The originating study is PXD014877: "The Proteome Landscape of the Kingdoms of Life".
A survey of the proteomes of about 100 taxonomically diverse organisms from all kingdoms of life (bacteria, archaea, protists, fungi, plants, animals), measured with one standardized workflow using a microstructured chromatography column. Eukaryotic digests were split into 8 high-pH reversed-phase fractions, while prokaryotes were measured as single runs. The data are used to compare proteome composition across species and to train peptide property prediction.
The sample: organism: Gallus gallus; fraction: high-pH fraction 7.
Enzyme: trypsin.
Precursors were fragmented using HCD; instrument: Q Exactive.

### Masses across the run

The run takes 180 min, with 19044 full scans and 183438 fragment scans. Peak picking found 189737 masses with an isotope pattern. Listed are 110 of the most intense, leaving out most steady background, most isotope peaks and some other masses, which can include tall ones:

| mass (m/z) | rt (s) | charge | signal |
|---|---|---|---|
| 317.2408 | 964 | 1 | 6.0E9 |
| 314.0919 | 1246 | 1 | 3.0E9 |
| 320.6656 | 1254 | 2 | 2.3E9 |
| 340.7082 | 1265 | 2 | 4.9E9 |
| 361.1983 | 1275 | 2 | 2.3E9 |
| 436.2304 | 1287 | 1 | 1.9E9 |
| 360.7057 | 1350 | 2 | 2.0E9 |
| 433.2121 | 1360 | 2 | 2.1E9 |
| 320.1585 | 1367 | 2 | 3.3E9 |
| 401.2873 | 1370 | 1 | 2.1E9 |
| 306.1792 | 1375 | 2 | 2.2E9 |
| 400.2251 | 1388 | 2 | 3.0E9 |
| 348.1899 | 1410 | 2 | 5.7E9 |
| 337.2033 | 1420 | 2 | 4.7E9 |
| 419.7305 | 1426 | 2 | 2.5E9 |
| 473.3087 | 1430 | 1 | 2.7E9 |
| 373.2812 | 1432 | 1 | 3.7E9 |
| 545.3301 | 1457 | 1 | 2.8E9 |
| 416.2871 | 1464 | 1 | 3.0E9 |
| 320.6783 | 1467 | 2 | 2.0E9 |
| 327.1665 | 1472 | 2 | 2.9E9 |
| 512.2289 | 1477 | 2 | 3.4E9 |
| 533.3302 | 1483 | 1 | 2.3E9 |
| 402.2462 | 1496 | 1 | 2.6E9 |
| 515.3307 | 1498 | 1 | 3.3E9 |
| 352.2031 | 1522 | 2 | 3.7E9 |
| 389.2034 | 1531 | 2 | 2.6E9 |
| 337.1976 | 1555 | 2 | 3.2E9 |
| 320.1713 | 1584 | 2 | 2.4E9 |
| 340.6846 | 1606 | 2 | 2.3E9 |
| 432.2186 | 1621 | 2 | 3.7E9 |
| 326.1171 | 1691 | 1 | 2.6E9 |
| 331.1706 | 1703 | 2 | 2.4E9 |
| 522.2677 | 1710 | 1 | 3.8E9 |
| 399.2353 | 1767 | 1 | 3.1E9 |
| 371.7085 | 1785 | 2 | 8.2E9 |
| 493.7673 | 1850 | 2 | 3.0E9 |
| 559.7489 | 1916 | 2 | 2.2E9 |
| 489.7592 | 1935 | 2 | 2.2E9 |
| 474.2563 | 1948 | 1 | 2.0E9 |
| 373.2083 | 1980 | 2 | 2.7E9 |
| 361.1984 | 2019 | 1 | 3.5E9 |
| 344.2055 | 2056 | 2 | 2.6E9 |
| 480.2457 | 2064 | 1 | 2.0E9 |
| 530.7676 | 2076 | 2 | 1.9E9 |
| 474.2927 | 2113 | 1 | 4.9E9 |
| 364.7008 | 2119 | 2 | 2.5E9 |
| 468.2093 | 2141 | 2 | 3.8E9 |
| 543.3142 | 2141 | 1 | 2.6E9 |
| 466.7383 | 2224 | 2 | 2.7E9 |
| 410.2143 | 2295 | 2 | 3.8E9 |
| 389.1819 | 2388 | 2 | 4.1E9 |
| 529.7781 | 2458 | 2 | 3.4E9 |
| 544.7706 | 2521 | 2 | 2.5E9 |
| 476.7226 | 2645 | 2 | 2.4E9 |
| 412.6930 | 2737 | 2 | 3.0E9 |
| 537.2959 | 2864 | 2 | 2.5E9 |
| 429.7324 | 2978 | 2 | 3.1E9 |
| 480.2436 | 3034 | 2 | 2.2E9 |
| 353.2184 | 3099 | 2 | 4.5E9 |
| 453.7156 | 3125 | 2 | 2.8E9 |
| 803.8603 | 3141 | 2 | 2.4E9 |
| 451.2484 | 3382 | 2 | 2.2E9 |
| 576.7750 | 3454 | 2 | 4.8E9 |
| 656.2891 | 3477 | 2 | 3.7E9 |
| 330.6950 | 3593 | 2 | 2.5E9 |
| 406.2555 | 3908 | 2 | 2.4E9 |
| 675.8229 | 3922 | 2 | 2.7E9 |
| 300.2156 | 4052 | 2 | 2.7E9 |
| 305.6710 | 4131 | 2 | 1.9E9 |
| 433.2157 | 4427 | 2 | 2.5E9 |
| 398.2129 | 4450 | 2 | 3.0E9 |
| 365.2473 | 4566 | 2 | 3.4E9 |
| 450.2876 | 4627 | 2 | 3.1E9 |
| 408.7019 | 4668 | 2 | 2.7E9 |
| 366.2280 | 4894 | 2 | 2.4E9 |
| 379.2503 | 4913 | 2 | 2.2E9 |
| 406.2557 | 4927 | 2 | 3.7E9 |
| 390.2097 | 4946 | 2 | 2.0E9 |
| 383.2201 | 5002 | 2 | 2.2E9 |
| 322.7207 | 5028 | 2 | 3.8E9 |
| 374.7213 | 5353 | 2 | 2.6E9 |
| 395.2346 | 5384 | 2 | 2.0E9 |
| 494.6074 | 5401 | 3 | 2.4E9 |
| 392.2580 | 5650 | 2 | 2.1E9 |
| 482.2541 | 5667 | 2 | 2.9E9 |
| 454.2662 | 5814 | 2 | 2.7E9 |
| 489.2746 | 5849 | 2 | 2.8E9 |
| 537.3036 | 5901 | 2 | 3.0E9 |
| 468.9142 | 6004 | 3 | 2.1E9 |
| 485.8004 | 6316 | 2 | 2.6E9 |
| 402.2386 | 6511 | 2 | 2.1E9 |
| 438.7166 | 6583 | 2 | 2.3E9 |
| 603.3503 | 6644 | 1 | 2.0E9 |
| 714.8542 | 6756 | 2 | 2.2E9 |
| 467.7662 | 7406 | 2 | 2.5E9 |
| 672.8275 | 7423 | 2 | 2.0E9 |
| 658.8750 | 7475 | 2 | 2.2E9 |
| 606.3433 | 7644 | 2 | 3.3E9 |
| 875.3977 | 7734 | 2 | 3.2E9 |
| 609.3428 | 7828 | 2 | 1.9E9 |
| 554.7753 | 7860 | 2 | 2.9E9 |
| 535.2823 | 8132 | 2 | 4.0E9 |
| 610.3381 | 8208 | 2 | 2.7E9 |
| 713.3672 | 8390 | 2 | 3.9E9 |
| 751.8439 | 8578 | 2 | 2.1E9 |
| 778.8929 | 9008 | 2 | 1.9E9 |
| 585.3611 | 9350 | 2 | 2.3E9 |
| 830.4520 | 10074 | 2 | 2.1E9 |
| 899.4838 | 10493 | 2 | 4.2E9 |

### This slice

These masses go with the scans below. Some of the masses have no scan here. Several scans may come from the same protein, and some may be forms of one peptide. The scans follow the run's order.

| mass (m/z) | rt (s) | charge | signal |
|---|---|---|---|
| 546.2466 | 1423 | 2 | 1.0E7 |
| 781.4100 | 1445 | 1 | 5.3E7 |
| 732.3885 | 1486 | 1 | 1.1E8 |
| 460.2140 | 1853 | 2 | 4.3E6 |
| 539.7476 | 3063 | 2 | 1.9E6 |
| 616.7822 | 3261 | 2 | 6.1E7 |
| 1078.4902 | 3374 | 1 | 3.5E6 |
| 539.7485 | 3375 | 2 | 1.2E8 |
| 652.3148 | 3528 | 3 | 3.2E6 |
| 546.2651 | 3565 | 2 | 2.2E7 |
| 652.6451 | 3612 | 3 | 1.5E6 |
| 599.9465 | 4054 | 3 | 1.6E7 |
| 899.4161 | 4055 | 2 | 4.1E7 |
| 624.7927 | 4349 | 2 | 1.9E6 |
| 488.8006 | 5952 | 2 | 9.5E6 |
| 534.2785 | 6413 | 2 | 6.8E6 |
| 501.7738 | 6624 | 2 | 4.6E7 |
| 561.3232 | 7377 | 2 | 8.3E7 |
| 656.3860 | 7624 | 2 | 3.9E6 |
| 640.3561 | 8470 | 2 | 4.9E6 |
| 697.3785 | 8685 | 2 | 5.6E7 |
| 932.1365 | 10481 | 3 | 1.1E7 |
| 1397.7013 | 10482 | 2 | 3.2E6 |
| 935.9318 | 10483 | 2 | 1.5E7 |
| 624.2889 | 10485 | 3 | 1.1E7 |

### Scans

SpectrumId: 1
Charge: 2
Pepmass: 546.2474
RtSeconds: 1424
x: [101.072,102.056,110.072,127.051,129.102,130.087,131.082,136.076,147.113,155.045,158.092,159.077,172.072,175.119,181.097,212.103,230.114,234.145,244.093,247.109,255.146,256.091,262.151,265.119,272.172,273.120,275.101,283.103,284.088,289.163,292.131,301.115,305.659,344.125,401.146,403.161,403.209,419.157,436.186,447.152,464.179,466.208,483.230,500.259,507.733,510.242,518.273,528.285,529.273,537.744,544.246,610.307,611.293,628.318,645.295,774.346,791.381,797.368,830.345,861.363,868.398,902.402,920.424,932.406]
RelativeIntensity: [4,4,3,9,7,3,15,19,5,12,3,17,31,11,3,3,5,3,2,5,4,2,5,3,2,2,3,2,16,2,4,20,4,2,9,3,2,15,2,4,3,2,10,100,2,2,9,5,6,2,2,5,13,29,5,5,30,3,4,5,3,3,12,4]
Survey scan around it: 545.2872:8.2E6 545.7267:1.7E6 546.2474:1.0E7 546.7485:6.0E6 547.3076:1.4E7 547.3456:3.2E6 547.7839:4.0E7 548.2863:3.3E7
Rank 1: GNEYQPNNR (prob. 0.99)
Fragment matches: Imm-Q 101.072; Imm-E 102.056; Imm-Y 136.076; b2-NH3+ 155.045; y1-NH3+ 158.092; b2+ 172.072; y1+ 175.119; int PN 212.103; int NE 244.093; a3+ 273.120; b3-H2O+ 283.103; b3-NH3+ 284.088; y2+ 289.163; int YQ 292.131; b3+ 301.115; y3+ 403.209; a4+ 436.186; b4-NH3+ 447.152; b4+ 464.179; y4-NH3+ 483.230; y4+ 500.259; y5-NH3+ 611.293; y5+ 628.318; y6+ 791.381; y7+ 920.424

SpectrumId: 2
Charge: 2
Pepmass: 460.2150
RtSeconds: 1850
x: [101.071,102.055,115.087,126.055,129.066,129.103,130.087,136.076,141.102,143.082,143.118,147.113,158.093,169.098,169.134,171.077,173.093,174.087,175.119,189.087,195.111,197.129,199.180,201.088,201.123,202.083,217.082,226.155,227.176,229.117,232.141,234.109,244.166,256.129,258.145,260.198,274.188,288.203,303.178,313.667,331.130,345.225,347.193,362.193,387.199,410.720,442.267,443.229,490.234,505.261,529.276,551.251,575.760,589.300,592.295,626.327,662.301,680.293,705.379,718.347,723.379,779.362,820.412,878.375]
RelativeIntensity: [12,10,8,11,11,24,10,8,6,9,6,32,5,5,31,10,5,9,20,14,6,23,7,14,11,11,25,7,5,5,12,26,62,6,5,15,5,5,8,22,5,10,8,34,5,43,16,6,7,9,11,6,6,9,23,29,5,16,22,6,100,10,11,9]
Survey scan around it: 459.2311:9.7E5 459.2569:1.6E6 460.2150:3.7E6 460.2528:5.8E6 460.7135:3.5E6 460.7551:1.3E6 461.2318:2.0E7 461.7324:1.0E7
Rank 1: NSEVMDPK (prob. 0.99)
Fragment matches: Imm-E 102.055; y1-H2O+ 129.103; y1-NH3+ 130.087; y1+ 147.113; a2+ 174.087; b2+ 202.083; y2-H2O+ 226.155; y2+ 244.166; y4+ 490.234; y5+ 589.300; y6+ 718.347

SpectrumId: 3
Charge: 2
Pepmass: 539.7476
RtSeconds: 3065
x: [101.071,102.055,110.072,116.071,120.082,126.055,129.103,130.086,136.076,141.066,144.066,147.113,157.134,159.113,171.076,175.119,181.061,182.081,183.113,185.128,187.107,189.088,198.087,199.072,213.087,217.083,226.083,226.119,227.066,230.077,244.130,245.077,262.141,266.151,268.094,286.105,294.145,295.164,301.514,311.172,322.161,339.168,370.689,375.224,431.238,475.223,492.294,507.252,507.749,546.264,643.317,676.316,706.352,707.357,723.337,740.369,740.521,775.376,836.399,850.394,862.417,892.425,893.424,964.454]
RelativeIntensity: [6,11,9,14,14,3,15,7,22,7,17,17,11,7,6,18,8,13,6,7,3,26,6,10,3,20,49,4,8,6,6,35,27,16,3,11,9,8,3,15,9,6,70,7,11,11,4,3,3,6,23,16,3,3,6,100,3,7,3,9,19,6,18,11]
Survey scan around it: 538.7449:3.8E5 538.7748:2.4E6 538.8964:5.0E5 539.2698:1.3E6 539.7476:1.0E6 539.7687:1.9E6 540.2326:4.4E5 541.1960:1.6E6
Rank 1: DTSVDDALDK (prob. 0.99)
Fragment matches: y1-H2O+ 129.103; y1-NH3+ 130.086; y1+ 147.113; a2+ 189.088; b2-H2O+ 199.072; b2+ 217.083; y2-H2O+ 244.130; y2+ 262.141; b3-H2O+ 286.105; y3+ 375.224; y6+ 676.316; y8+ 862.417

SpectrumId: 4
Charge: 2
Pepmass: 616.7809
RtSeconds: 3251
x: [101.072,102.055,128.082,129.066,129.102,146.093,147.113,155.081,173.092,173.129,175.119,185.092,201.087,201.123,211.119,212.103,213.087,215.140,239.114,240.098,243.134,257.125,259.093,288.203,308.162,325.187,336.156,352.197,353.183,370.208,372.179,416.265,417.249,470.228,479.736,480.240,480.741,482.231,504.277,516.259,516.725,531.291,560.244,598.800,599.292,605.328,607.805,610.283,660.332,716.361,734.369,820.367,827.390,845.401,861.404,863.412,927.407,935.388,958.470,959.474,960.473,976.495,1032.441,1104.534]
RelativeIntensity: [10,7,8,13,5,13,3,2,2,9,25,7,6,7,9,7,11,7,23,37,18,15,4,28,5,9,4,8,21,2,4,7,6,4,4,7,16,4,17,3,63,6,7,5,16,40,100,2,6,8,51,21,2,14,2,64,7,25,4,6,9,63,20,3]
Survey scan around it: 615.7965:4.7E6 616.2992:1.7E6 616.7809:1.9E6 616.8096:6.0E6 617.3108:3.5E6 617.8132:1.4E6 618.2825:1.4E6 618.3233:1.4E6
Rank 1: LSPDC[Carbamidomethyl]EDQIR (prob. 0.99)
Fragment matches: Imm-Q 101.072; Imm-E 102.055; a2+ 173.129; y1+ 175.119; b2+ 201.123; y2+ 288.203; y3+ 416.265; y8++ 516.725; y4+ 531.291; y9++ 560.244; y5+ 660.332; y6+ 820.367; y7+ 935.388; y8+ 1032.441
Probably mixed in: QQLEETSEIR (2+), giving b2+ 257.125; b3+ 370.208; y3+ 417.249; y4+ 504.277; y5+ 605.328; y6+ 734.369; y7+ 863.412; y8+ 976.495

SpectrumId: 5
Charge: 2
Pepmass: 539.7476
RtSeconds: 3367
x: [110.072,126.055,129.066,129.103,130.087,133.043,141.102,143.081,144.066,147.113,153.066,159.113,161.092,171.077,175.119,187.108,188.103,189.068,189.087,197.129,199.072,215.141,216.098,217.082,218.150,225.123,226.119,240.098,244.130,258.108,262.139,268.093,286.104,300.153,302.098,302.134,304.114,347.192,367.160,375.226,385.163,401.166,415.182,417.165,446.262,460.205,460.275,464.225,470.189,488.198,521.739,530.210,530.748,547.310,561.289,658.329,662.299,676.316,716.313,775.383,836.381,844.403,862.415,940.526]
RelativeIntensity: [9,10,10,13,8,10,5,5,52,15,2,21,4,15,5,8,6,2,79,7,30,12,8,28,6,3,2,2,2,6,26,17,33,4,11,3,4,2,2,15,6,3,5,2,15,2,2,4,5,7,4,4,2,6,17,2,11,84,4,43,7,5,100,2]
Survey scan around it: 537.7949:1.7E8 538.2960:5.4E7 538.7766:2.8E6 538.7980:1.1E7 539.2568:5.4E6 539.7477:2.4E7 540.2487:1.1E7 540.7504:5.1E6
Same precursor as scan 3, but 5 min later. The peaks in common include that scan's b2+, y1+, y2+, y3+, y6+ and y8+.
Rank 1: DTSVDDALDK (prob. 0.99)
Fragment matches: y1-H2O+ 129.103; y1-NH3+ 130.087; y1+ 147.113; int SV-CO 159.113; int SV 187.108; a2+ 189.087; b2-H2O+ 199.072; b2+ 217.082; y2-H2O+ 244.130; y2+ 262.139; b3-H2O+ 286.104; int DAL 300.153; int DDA 302.098; int SVD 302.134; b3+ 304.114; y3+ 375.226; int VDDA 401.166; int DDAL 415.182; int SVDD 417.165; y4+ 446.262; precursor-H2O++ 530.748; y5+ 561.289; y6+ 676.316; y7+ 775.383; y8-H2O+ 844.403; y8+ 862.415

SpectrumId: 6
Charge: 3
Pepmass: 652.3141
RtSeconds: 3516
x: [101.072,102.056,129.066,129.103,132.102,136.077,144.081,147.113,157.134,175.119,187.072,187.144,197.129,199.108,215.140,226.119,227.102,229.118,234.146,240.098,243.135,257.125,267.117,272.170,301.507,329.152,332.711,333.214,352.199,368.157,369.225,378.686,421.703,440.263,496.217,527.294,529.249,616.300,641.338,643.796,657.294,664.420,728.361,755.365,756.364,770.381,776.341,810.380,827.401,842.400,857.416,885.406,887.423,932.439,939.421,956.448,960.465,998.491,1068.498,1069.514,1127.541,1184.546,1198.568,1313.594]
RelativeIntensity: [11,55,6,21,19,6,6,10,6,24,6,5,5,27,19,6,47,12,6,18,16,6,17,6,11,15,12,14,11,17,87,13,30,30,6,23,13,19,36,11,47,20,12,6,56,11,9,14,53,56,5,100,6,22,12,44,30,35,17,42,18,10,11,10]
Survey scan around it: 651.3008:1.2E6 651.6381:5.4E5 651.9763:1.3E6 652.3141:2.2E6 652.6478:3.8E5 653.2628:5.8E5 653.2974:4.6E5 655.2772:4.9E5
Rank 1: RDQEQVEIEGENSAPPR via the M+1 peak (prob. 0.99)
Fragment matches: Imm-Q 101.072; Imm-E 102.056; y1+ 175.119; int EG 187.072; int EI-CO 215.140; int VE 229.118; int EI 243.135; y2+ 272.170; b5++ 329.152; y3-NH3+ 352.199; y3+ 369.225; b6++ 378.686; y4+ 440.263; y5+ 527.294; y6+ 641.338; b5+ 657.294; b6+ 756.364; y7+ 770.381; y8-NH3+ 810.380; y8+ 827.401; a7+ 857.416; b7+ 885.406; y9-NH3+ 939.421; y9+ 956.448; b8+ 998.491; y10+ 1069.514; b9+ 1127.541; b10+ 1184.546; y11+ 1198.568; b11+ 1313.594

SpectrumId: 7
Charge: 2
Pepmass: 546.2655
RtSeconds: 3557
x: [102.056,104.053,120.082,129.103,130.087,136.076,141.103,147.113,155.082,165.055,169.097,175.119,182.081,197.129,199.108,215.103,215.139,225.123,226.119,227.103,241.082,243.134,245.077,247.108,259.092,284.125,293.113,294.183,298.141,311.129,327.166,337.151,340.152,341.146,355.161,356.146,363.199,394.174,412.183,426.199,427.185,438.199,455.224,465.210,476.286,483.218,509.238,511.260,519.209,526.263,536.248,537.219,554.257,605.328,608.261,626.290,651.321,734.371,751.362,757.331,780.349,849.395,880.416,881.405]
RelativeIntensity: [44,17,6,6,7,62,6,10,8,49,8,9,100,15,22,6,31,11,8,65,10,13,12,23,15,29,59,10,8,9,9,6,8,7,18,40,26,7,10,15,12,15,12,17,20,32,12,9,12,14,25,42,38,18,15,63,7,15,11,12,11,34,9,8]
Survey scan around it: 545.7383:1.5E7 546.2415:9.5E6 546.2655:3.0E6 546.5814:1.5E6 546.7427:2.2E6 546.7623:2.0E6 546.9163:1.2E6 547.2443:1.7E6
Rank 1: ELDEEITSR (prob. 0.99)
Fragment matches: a1+ 102.056; y1+ 175.119; a2+ 215.139; b2-H2O+ 225.123; b2+ 243.134; b3-H2O+ 340.152; y3+ 363.199; y4+ 476.286; y5+ 605.328; y6+ 734.371; y7+ 849.395

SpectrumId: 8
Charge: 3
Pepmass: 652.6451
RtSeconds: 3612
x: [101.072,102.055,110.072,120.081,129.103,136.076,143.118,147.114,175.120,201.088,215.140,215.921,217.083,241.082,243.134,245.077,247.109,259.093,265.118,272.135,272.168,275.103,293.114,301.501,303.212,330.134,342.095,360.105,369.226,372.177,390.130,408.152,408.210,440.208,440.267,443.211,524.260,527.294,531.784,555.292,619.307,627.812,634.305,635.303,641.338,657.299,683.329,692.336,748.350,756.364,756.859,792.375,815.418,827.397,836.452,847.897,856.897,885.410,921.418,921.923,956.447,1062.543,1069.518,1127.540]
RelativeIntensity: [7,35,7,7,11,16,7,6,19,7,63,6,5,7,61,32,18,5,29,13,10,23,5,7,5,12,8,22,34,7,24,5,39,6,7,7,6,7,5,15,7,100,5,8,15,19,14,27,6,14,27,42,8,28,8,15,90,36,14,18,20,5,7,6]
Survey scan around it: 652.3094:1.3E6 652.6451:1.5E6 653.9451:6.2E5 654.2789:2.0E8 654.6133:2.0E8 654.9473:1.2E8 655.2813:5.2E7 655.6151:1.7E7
Rank 1: RDQEQVEIEGENSAPPR via the M+2 peak (prob. 0.90)
Fragment matches: Imm-Q 101.072; Imm-E 102.055; y1+ 175.120; b4++ 265.118; b2+ 272.135; y2+ 272.168; y3+ 369.226; int EIE 372.177; y4+ 440.267; b7++ 443.211; y5+ 527.294; y6+ 641.338; b5+ 657.299; b6+ 756.364; y8+ 827.397; b7+ 885.410; y9+ 956.447; y10+ 1069.518; b9+ 1127.540

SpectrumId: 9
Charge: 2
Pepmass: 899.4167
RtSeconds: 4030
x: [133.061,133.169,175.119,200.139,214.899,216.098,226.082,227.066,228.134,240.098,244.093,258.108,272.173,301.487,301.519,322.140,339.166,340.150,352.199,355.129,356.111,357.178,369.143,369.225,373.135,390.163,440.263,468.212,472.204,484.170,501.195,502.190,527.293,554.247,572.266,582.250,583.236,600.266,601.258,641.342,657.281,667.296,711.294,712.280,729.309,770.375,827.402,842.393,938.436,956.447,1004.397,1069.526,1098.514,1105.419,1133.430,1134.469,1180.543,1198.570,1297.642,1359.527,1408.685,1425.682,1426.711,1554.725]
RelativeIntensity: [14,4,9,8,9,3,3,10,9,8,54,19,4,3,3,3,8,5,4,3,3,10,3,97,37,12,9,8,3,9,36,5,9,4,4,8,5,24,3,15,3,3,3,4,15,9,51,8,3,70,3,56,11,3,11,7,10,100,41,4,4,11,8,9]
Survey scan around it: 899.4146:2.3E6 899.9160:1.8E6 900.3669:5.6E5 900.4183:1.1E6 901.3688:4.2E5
Rank 1: DQEQVEIEGENSAPPR (prob. 0.99)
Fragment matches: y1+ 175.119; int QV-CO 200.139; a2+ 216.098; b2-H2O+ 226.082; b2-NH3+ 227.066; int QV 228.134; int QE-H2O 240.098; b2+ 244.093; int QE 258.108; y2+ 272.173; int EQV-H2O 339.166; y3-NH3+ 352.199; b3-H2O+ 355.129; b3-NH3+ 356.111; int EQV 357.178; y3+ 369.225; b3+ 373.135; y4+ 440.263; b4-NH3+ 484.170; b4+ 501.195; y5+ 527.293; a5+ 572.266; b5-H2O+ 582.250; b5-NH3+ 583.236; b5+ 600.266; y6+ 641.342; b6-H2O+ 711.294; b6-NH3+ 712.280; b6+ 729.309; y7+ 770.375; y8+ 827.402; b7+ 842.393; y9-H2O+ 938.436; y9+ 956.447; y10+ 1069.526; y11-H2O+ 1180.543; y11+ 1198.570; y12+ 1297.642; y13-NH3+ 1408.685; y13+ 1425.682; y14+ 1554.725

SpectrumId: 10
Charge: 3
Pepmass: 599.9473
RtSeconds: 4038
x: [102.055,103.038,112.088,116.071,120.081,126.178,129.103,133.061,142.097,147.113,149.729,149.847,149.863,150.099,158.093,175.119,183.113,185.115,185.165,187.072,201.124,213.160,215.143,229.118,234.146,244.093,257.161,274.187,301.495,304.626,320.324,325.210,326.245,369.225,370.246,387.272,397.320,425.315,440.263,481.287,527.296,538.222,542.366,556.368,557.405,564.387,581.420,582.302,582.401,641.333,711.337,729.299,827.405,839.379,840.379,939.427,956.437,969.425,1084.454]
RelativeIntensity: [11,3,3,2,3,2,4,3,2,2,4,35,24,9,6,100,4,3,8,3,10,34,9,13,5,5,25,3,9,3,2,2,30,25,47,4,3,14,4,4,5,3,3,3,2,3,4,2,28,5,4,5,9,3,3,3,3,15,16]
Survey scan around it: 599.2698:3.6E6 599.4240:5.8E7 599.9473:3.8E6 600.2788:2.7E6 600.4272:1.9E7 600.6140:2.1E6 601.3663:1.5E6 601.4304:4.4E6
Same neutral mass as scan 9, in a different charge state and at about the same time. Recurring here: scan 9's b6+, y1+, y3+, y4+, y5+, y6+, y8+ and y9+.
Rank 1: DQEQVEIEGENSAPPR (prob. 0.99)
Fragment matches: Imm-E 102.055; Imm-R-NH3 112.088; y1-NH3+ 158.093; y1+ 175.119; y3++ 185.115; b2+ 244.093; y3+ 369.225; y4+ 440.263; y5+ 527.296; y6+ 641.333; b6+ 729.299; y8+ 827.405; y9-NH3+ 939.427; y9+ 956.437

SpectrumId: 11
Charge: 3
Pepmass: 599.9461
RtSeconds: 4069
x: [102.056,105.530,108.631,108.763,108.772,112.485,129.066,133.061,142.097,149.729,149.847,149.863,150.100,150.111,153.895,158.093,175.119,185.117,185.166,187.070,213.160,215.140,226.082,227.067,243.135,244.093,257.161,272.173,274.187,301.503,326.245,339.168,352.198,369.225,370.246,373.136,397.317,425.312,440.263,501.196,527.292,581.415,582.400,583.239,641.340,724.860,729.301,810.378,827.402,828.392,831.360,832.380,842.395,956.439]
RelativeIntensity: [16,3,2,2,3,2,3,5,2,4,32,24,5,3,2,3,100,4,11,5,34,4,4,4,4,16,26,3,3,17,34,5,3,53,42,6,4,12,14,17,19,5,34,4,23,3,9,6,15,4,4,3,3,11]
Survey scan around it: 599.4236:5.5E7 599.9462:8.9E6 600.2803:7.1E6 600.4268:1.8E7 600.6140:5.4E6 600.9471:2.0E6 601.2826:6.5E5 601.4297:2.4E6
Same neutral mass as scan 9, in a different charge state. Shared peaks include that scan's y1+, y2+, y3+, y4+, y5+, y6+, y8+ and y9+.
Rank 1: DQEQVEIEGENSAPPR (prob. 0.99)
Fragment matches: Imm-E 102.056; y1-NH3+ 158.093; y1+ 175.119; y3++ 185.117; int EG 187.070; int EI-CO 215.140; b2-H2O+ 226.082; b2-NH3+ 227.067; int EI 243.135; b2+ 244.093; y2+ 272.173; y3-NH3+ 352.198; y3+ 369.225; b3+ 373.136; y4+ 440.263; b4+ 501.196; y5+ 527.292; b5-NH3+ 583.239; y6+ 641.340; b6+ 729.301; y8-NH3+ 810.378; y8+ 827.402; b7+ 842.395; y9+ 956.439

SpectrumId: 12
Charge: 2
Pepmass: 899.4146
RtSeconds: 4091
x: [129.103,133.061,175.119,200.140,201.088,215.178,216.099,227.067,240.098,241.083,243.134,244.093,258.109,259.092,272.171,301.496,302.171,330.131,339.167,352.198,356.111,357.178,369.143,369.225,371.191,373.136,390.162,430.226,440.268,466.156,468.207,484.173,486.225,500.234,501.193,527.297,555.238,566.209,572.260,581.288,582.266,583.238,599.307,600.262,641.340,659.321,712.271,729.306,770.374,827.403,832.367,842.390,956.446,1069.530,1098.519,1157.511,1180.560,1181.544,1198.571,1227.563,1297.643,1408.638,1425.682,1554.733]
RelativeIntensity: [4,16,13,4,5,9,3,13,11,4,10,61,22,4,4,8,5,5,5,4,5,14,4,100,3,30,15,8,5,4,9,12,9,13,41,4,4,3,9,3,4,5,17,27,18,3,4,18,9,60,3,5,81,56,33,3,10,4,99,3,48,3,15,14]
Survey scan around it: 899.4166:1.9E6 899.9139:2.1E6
Same neutral mass as scan 11, in a different charge state and at about the same time. Recurring here: that scan's y1+, y2+, y3+, y4+, y5+, y6+, y8+ and y9+.
Rank 1: DQEQVEIEGENSAPPR (prob. 0.99)
Fragment matches: y1+ 175.119; a2+ 216.099; b2-NH3+ 227.067; int QE-H2O 240.098; int EI 243.134; b2+ 244.093; int QE 258.109; y2+ 272.171; int EQV-H2O 339.167; y3-NH3+ 352.198; b3-NH3+ 356.111; int EQV 357.178; y3+ 369.225; b3+ 373.136; y4+ 440.268; b4-NH3+ 484.173; b4+ 501.193; y5+ 527.297; b5-NH3+ 583.238; b5+ 600.262; y6+ 641.340; b6-NH3+ 712.271; b6+ 729.306; y7+ 770.374; y8+ 827.403; b7+ 842.390; y9+ 956.446; y10+ 1069.530; b10+ 1157.511; y11-H2O+ 1180.560; y11-NH3+ 1181.544; y11+ 1198.571; y12+ 1297.643; y13+ 1425.682; y14+ 1554.733

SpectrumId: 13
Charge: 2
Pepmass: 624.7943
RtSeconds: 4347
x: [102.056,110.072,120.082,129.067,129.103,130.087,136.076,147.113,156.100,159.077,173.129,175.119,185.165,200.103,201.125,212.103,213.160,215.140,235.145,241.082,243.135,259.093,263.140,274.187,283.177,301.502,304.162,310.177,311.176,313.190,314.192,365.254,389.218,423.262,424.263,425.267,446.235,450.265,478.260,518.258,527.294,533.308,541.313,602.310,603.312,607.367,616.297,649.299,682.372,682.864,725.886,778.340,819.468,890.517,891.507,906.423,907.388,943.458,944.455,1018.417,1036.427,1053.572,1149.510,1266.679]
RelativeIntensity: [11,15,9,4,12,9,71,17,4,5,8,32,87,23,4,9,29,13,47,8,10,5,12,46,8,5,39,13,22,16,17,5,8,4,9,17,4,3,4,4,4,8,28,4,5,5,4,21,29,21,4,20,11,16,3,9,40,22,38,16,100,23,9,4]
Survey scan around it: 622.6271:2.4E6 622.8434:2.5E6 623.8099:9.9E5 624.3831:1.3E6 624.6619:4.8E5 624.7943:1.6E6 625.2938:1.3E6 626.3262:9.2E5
Rank 1: VIEEEMEDVR (prob. 0.99)
Fragment matches: Imm-E 102.056; y1+ 175.119; a2+ 185.165; b2+ 213.160; y2+ 274.187; y3+ 389.218; y4+ 518.258; y5+ 649.299; y6+ 778.340; y7+ 907.388; y8-H2O+ 1018.417; y8+ 1036.427; y9+ 1149.510

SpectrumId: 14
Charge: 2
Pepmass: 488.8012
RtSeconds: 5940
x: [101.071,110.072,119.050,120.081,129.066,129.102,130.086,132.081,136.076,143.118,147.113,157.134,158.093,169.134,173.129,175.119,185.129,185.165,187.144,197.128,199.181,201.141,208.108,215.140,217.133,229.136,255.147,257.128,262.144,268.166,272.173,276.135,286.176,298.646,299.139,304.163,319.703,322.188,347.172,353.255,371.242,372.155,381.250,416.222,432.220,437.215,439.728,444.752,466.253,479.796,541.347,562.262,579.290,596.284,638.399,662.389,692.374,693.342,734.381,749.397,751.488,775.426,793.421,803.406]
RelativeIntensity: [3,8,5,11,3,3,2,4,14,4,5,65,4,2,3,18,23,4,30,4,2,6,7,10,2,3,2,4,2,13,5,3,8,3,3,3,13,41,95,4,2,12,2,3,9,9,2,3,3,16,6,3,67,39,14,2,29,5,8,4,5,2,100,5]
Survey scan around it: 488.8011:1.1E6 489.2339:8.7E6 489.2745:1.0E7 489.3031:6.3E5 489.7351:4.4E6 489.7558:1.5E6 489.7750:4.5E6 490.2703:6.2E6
Rank 1: QPLPGLVPR (prob. 0.90)
Fragment matches: a1+ 101.071; y1-NH3+ 158.093; y1+ 175.119; b2-H2O+ 208.108; y2-NH3+ 255.147; y2+ 272.173; y6++ 319.703; y3+ 371.242; precursor-H2O++ 479.796; y5+ 541.347; y6+ 638.399; y7+ 751.488

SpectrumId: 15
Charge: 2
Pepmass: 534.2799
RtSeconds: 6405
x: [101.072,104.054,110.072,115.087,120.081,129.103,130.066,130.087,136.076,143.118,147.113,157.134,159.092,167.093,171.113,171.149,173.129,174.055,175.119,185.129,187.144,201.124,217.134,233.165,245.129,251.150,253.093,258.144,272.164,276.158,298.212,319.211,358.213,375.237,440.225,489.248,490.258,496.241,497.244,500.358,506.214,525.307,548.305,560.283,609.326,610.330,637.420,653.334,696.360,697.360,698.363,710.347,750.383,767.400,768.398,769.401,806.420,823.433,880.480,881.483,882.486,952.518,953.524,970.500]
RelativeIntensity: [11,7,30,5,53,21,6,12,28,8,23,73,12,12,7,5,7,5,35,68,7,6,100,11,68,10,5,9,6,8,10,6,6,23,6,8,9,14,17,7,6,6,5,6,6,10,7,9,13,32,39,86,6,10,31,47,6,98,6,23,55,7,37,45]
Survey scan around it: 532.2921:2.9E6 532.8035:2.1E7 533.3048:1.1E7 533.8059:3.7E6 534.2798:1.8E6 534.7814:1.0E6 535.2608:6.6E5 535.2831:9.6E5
Rank 1: PFIGYDSLR (prob. 0.99)
Fragment matches: Imm-F 120.081; Imm-Y 136.076; int IG-CO 143.118; int IG 171.113; int SL-CO 173.129; y1+ 175.119; int SL 201.124; a2+ 217.134; b2+ 245.129; b3+ 358.213; y3+ 375.237; y4+ 490.258; b5-H2O+ 560.283; y5+ 653.334; y6+ 710.347; y7+ 823.433; y8+ 970.500

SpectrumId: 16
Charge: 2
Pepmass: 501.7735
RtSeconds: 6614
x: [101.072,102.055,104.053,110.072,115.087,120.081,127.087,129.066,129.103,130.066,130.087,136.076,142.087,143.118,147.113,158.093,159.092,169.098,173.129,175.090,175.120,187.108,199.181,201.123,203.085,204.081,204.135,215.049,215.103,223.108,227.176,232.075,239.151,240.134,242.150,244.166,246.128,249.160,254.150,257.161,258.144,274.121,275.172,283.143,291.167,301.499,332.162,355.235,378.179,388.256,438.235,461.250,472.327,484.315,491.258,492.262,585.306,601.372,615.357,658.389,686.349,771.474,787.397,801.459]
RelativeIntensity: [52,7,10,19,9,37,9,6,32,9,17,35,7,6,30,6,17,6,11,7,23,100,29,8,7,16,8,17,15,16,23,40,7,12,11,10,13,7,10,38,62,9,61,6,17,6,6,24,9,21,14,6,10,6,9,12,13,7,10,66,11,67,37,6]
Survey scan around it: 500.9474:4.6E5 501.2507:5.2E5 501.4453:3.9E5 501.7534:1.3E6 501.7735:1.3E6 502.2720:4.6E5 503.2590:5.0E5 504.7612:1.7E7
Rank 1: AC[Carbamidomethyl]LGELLAR (prob. 0.99)
Fragment matches: Imm-E 102.055; y1-NH3+ 158.093; y1+ 175.120; a2+ 204.081; b2+ 232.075; y4+ 472.327; y5+ 601.372; y6+ 658.389; y7+ 771.474
Probably mixed in: DVTTFFSGK (2+), giving y1+ 147.113; y2+ 204.135; b2+ 215.103; y3+ 291.167; y4+ 438.235; y5+ 585.306; y6+ 686.349; y7+ 787.397

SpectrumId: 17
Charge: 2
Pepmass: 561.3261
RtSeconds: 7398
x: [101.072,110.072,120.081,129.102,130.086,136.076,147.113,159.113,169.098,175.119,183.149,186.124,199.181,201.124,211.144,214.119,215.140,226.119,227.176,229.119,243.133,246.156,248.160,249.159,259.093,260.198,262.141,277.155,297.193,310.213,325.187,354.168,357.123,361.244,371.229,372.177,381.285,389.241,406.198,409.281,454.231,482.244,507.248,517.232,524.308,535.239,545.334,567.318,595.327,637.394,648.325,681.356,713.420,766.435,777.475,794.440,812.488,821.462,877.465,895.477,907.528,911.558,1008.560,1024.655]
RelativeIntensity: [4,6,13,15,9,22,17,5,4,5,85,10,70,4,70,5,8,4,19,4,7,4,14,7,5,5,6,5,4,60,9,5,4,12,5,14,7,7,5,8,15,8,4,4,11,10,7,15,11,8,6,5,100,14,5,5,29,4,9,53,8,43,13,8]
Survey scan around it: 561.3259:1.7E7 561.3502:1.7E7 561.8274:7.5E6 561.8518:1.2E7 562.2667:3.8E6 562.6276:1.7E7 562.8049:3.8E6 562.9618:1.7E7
Rank 1: LLEELYITK (prob. 0.99)
Fragment matches: y1-H2O+ 129.102; y1-NH3+ 130.086; Imm-Y 136.076; y1+ 147.113; a2+ 199.181; b2+ 227.176; y2+ 248.160; int LEE-H2O 354.168; y3+ 361.244; int LEE 372.177; int ELY 406.198; y4+ 524.308; int EELY 535.239; y5+ 637.394; y6+ 766.435; y7-H2O+ 877.465; y7+ 895.477; y8+ 1008.560

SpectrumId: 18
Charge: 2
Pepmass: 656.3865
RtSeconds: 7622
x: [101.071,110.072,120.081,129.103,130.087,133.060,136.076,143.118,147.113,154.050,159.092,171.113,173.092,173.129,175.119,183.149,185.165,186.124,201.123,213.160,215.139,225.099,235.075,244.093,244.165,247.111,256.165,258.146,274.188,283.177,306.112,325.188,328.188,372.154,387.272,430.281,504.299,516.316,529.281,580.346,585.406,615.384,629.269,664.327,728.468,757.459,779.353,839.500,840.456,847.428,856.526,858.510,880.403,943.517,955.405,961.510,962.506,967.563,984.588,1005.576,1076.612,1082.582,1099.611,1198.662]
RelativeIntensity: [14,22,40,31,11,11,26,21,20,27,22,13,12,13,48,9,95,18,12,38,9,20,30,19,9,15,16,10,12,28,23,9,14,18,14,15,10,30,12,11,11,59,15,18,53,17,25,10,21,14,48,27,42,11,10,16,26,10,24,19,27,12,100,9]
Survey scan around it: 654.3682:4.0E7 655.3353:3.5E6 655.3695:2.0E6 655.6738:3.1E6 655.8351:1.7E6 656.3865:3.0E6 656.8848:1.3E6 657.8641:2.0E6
Rank 1: LVDQQIVEIVR (prob. 0.99)
Fragment matches: Imm-Q 101.071; y1+ 175.119; a2+ 185.165; b2+ 213.160; y2+ 274.188; b3+ 328.188; int DQQ 372.154; y3+ 387.272; y4+ 516.316; y5+ 615.384; y6+ 728.468; y7-NH3+ 839.500; y7+ 856.526; y8-NH3+ 967.563; y8+ 984.588; y9-NH3+ 1082.582; y9+ 1099.611

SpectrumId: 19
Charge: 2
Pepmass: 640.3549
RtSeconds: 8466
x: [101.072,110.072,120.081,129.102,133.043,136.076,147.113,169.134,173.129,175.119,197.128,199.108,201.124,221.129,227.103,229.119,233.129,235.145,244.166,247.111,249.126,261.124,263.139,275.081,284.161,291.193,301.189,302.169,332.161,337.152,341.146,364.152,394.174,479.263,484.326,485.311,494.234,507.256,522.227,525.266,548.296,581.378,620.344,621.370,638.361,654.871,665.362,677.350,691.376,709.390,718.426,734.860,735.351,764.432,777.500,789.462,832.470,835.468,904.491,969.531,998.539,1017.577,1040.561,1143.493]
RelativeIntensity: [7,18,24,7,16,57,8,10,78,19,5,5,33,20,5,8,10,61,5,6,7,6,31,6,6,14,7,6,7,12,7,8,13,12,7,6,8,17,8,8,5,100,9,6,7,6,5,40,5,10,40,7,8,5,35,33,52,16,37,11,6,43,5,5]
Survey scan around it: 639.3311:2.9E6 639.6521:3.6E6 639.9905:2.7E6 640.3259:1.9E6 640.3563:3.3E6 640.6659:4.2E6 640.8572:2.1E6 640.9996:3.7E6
Rank 1: YVIDAPVTFVR (prob. 0.99)
Fragment matches: Imm-F 120.081; Imm-Y 136.076; y1+ 175.119; a2+ 235.145; b2+ 263.139; y5+ 621.370; y6+ 718.426; y7+ 789.462; y8+ 904.491; y9+ 1017.577

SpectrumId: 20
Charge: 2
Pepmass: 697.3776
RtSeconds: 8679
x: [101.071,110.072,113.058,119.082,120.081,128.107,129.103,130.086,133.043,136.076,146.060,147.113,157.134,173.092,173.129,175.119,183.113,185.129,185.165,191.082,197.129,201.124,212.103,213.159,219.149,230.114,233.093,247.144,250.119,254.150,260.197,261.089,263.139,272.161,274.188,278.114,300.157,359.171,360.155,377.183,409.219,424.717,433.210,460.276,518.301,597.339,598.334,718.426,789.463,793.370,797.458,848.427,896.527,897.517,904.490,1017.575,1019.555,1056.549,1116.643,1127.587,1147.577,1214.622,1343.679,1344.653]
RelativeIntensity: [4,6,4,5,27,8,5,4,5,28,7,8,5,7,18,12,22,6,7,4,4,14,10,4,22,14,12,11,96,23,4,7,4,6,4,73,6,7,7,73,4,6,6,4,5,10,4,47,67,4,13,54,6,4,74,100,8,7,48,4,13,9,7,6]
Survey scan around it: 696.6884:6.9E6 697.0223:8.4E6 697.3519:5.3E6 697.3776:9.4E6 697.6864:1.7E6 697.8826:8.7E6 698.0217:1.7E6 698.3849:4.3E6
Relative to scan 19, the neutral mass is about 114.05 Da heavier. Recurring here: scan 19's y1+, y6+, y7+, y8+ and y9+. Moved by the same mass: scan 19's b2+ to 377.183 (b3+ here).
Rank 1: NYVIDAPVTFVR (prob. 0.99)
Fragment matches: Imm-F 120.081; Imm-Y 136.076; int VT-CO 173.129; y1+ 175.119; int VT-H2O 183.113; int VI-CO 185.165; int PV 197.129; int VT 201.124; int VI 213.159; int FV-CO 219.149; int FV 247.144; a2+ 250.119; b2-NH3+ 261.089; int YV 263.139; y2+ 274.188; b2+ 278.114; int IDA 300.157; b3-H2O+ 359.171; b3-NH3+ 360.155; b3+ 377.183; y6+ 718.426; y7+ 789.463; y8+ 904.490; y9+ 1017.575; y10+ 1116.643

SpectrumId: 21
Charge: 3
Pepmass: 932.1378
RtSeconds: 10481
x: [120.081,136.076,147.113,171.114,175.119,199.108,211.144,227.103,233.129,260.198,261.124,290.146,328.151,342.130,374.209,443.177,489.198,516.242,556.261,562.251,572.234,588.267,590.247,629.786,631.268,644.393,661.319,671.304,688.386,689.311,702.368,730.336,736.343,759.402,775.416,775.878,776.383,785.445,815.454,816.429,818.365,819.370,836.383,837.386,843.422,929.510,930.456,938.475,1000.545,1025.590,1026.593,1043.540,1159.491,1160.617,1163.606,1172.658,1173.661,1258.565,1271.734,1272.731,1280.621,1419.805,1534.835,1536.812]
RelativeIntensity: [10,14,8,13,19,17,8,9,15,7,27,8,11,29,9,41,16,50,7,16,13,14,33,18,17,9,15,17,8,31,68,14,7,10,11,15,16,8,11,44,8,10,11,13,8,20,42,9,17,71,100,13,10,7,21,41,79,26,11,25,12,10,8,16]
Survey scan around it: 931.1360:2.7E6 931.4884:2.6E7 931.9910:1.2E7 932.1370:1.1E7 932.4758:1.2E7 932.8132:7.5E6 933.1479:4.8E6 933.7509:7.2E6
Rank 1: YSSTYIASEAPLLLNQISLVDPEDR (prob. 0.90)
Fragment matches: Imm-Y 136.076; y1+ 175.119; y2+ 290.146; y4+ 516.242; y5+ 631.268; y6+ 730.336; y7+ 843.422; y8+ 930.456; y9+ 1043.540
Probably mixed in: TPEDFVFPLLPSEELK (2+), giving y1+ 147.113; b2+ 199.108; y2+ 260.198; b3+ 328.151; b4+ 443.177; b5+ 590.247; b6+ 689.311; y6+ 702.368; y7+ 815.454; b7+ 836.383; y9+ 1025.590; y10+ 1172.658; y11+ 1271.734

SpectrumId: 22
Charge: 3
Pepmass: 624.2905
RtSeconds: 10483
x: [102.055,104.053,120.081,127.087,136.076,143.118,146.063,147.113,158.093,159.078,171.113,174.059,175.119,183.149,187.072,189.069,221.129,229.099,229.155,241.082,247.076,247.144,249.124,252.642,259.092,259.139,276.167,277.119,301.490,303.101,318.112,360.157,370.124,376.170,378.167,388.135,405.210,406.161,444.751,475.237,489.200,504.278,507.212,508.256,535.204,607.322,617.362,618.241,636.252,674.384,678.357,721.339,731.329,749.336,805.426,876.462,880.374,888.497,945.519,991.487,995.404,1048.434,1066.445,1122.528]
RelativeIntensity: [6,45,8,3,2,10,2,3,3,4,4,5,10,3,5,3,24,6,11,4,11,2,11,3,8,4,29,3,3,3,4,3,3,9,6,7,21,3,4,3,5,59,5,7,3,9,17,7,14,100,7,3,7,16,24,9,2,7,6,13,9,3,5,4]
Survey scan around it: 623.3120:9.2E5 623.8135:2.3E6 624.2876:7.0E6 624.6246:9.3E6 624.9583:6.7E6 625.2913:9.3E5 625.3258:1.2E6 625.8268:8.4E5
Rank 1: TFEEEIMDAMGIVETR (prob. 0.99)
Fragment matches: Imm-E 102.055; Imm-M 104.053; Imm-F 120.081; int GI-CO 143.118; y1-NH3+ 158.093; int DA-CO 159.078; int GI 171.113; y1+ 175.119; int DA 187.072; int MG 189.069; a2+ 221.129; int EE-H2O 241.082; int MD 247.076; b2+ 249.124; y4++ 252.642; int EE 259.092; y2-NH3+ 259.139; y2+ 276.167; int FE 277.119; int MDA 318.112; b3-H2O+ 360.157; int EEE-H2O 370.124; b3+ 378.167; int EEE 388.135; y3+ 405.210; int FEE 406.161; b4-H2O+ 489.200; y4+ 504.278; b4+ 507.212; int FEEE 535.204; y5+ 617.362; b5-H2O+ 618.241; b5+ 636.252; y6+ 674.384; a6+ 721.339; b6-H2O+ 731.329; b6+ 749.336; y7+ 805.426; y8+ 876.462; b7+ 880.374; y9+ 991.487; b8+ 995.404; b9-H2O+ 1048.434; b9+ 1066.445; y10+ 1122.528

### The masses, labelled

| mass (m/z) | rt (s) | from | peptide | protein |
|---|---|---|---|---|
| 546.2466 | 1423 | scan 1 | GNEYQPNNR | DDA1 |
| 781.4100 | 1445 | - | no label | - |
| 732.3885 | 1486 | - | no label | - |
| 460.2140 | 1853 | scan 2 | NSEVMDPK | GLG1 |
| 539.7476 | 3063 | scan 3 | DTSVDDALDK | MRPL24 |
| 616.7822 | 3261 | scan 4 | LSPDC[Carbamidomethyl]EDQIR | GLG1 |
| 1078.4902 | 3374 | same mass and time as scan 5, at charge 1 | DTSVDDALDK | MRPL24 |
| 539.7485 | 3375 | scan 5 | DTSVDDALDK | MRPL24 |
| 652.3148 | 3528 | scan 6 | RDQEQVEIEGENSAPPR via the M+1 peak | DDA1 |
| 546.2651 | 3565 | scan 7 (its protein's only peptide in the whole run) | ELDEEITSR | ROCK2 (rests on one peptide) |
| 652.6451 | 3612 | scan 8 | RDQEQVEIEGENSAPPR via the M+2 peak | DDA1 |
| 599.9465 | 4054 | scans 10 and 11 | DQEQVEIEGENSAPPR | DDA1 |
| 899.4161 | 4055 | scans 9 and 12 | DQEQVEIEGENSAPPR | DDA1 |
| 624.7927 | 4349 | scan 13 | VIEEEMEDVR | DELE |
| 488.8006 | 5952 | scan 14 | QPLPGLVPR | DELE |
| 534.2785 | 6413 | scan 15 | PFIGYDSLR | DDHD1 |
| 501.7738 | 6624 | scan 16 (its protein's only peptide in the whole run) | AC[Carbamidomethyl]LGELLAR | CYP2J23 (rests on one peptide) |
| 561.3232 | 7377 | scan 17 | LLEELYITK | DDHD1 |
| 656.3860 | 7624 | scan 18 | LVDQQIVEIVR | NDUFB10 |
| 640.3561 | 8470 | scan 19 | YVIDAPVTFVR | NDUFB10 |
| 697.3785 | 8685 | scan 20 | NYVIDAPVTFVR | NDUFB10 |
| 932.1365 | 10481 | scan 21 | YSSTYIASEAPLLLNQISLVDPEDR | MRPL24 |
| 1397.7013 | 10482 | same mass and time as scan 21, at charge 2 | YSSTYIASEAPLLLNQISLVDPEDR | MRPL24 |
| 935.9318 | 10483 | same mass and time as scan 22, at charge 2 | TFEEEIMDAMGIVETR | MRPL24 |
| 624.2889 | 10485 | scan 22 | TFEEEIMDAMGIVETR | MRPL24 |

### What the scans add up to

- Scans 1, 6, 8, 9, 10, 11 and 12: 3 peptides of DET1- and DDB1-associated protein 1 (DDA1, A0A8V1AH97). These scans cover residues 76-84 and 174-190 of its 204 residues.
- Scans 2 and 4: 2 peptides of Golgi apparatus protein 1 (GLG1, Q02391). These scans cover residues 872-879 and 943-952 of its 1142 residues.
- Scans 3, 5, 21 and 22: 3 peptides of Large ribosomal subunit protein uL24m (MRPL24, A0A8V1A3Q6). These scans cover residues 236-260, 308-317 and 325-340 of its 348 residues.
- Scans 13 and 14: 2 peptides of DAP3 binding cell death enhancer 1 (DELE, A0A8V0YIR0). These scans cover residues 245-253 and 576-585 of its 667 residues.
- Scans 15 and 17: 2 peptides of DDHD domain containing 1 (DDHD1, A0A8V0YYF2). These scans cover residues 169-177 and 556-564 of its 844 residues.
- Scans 18, 19 and 20: 3 peptides of NADH dehydrogenase [ubiquinone] 1 beta subcomplex subunit 10 (NDUFB10, A0A8V0Z863). These scans cover residues 38-49 and 97-107 of its 183 residues.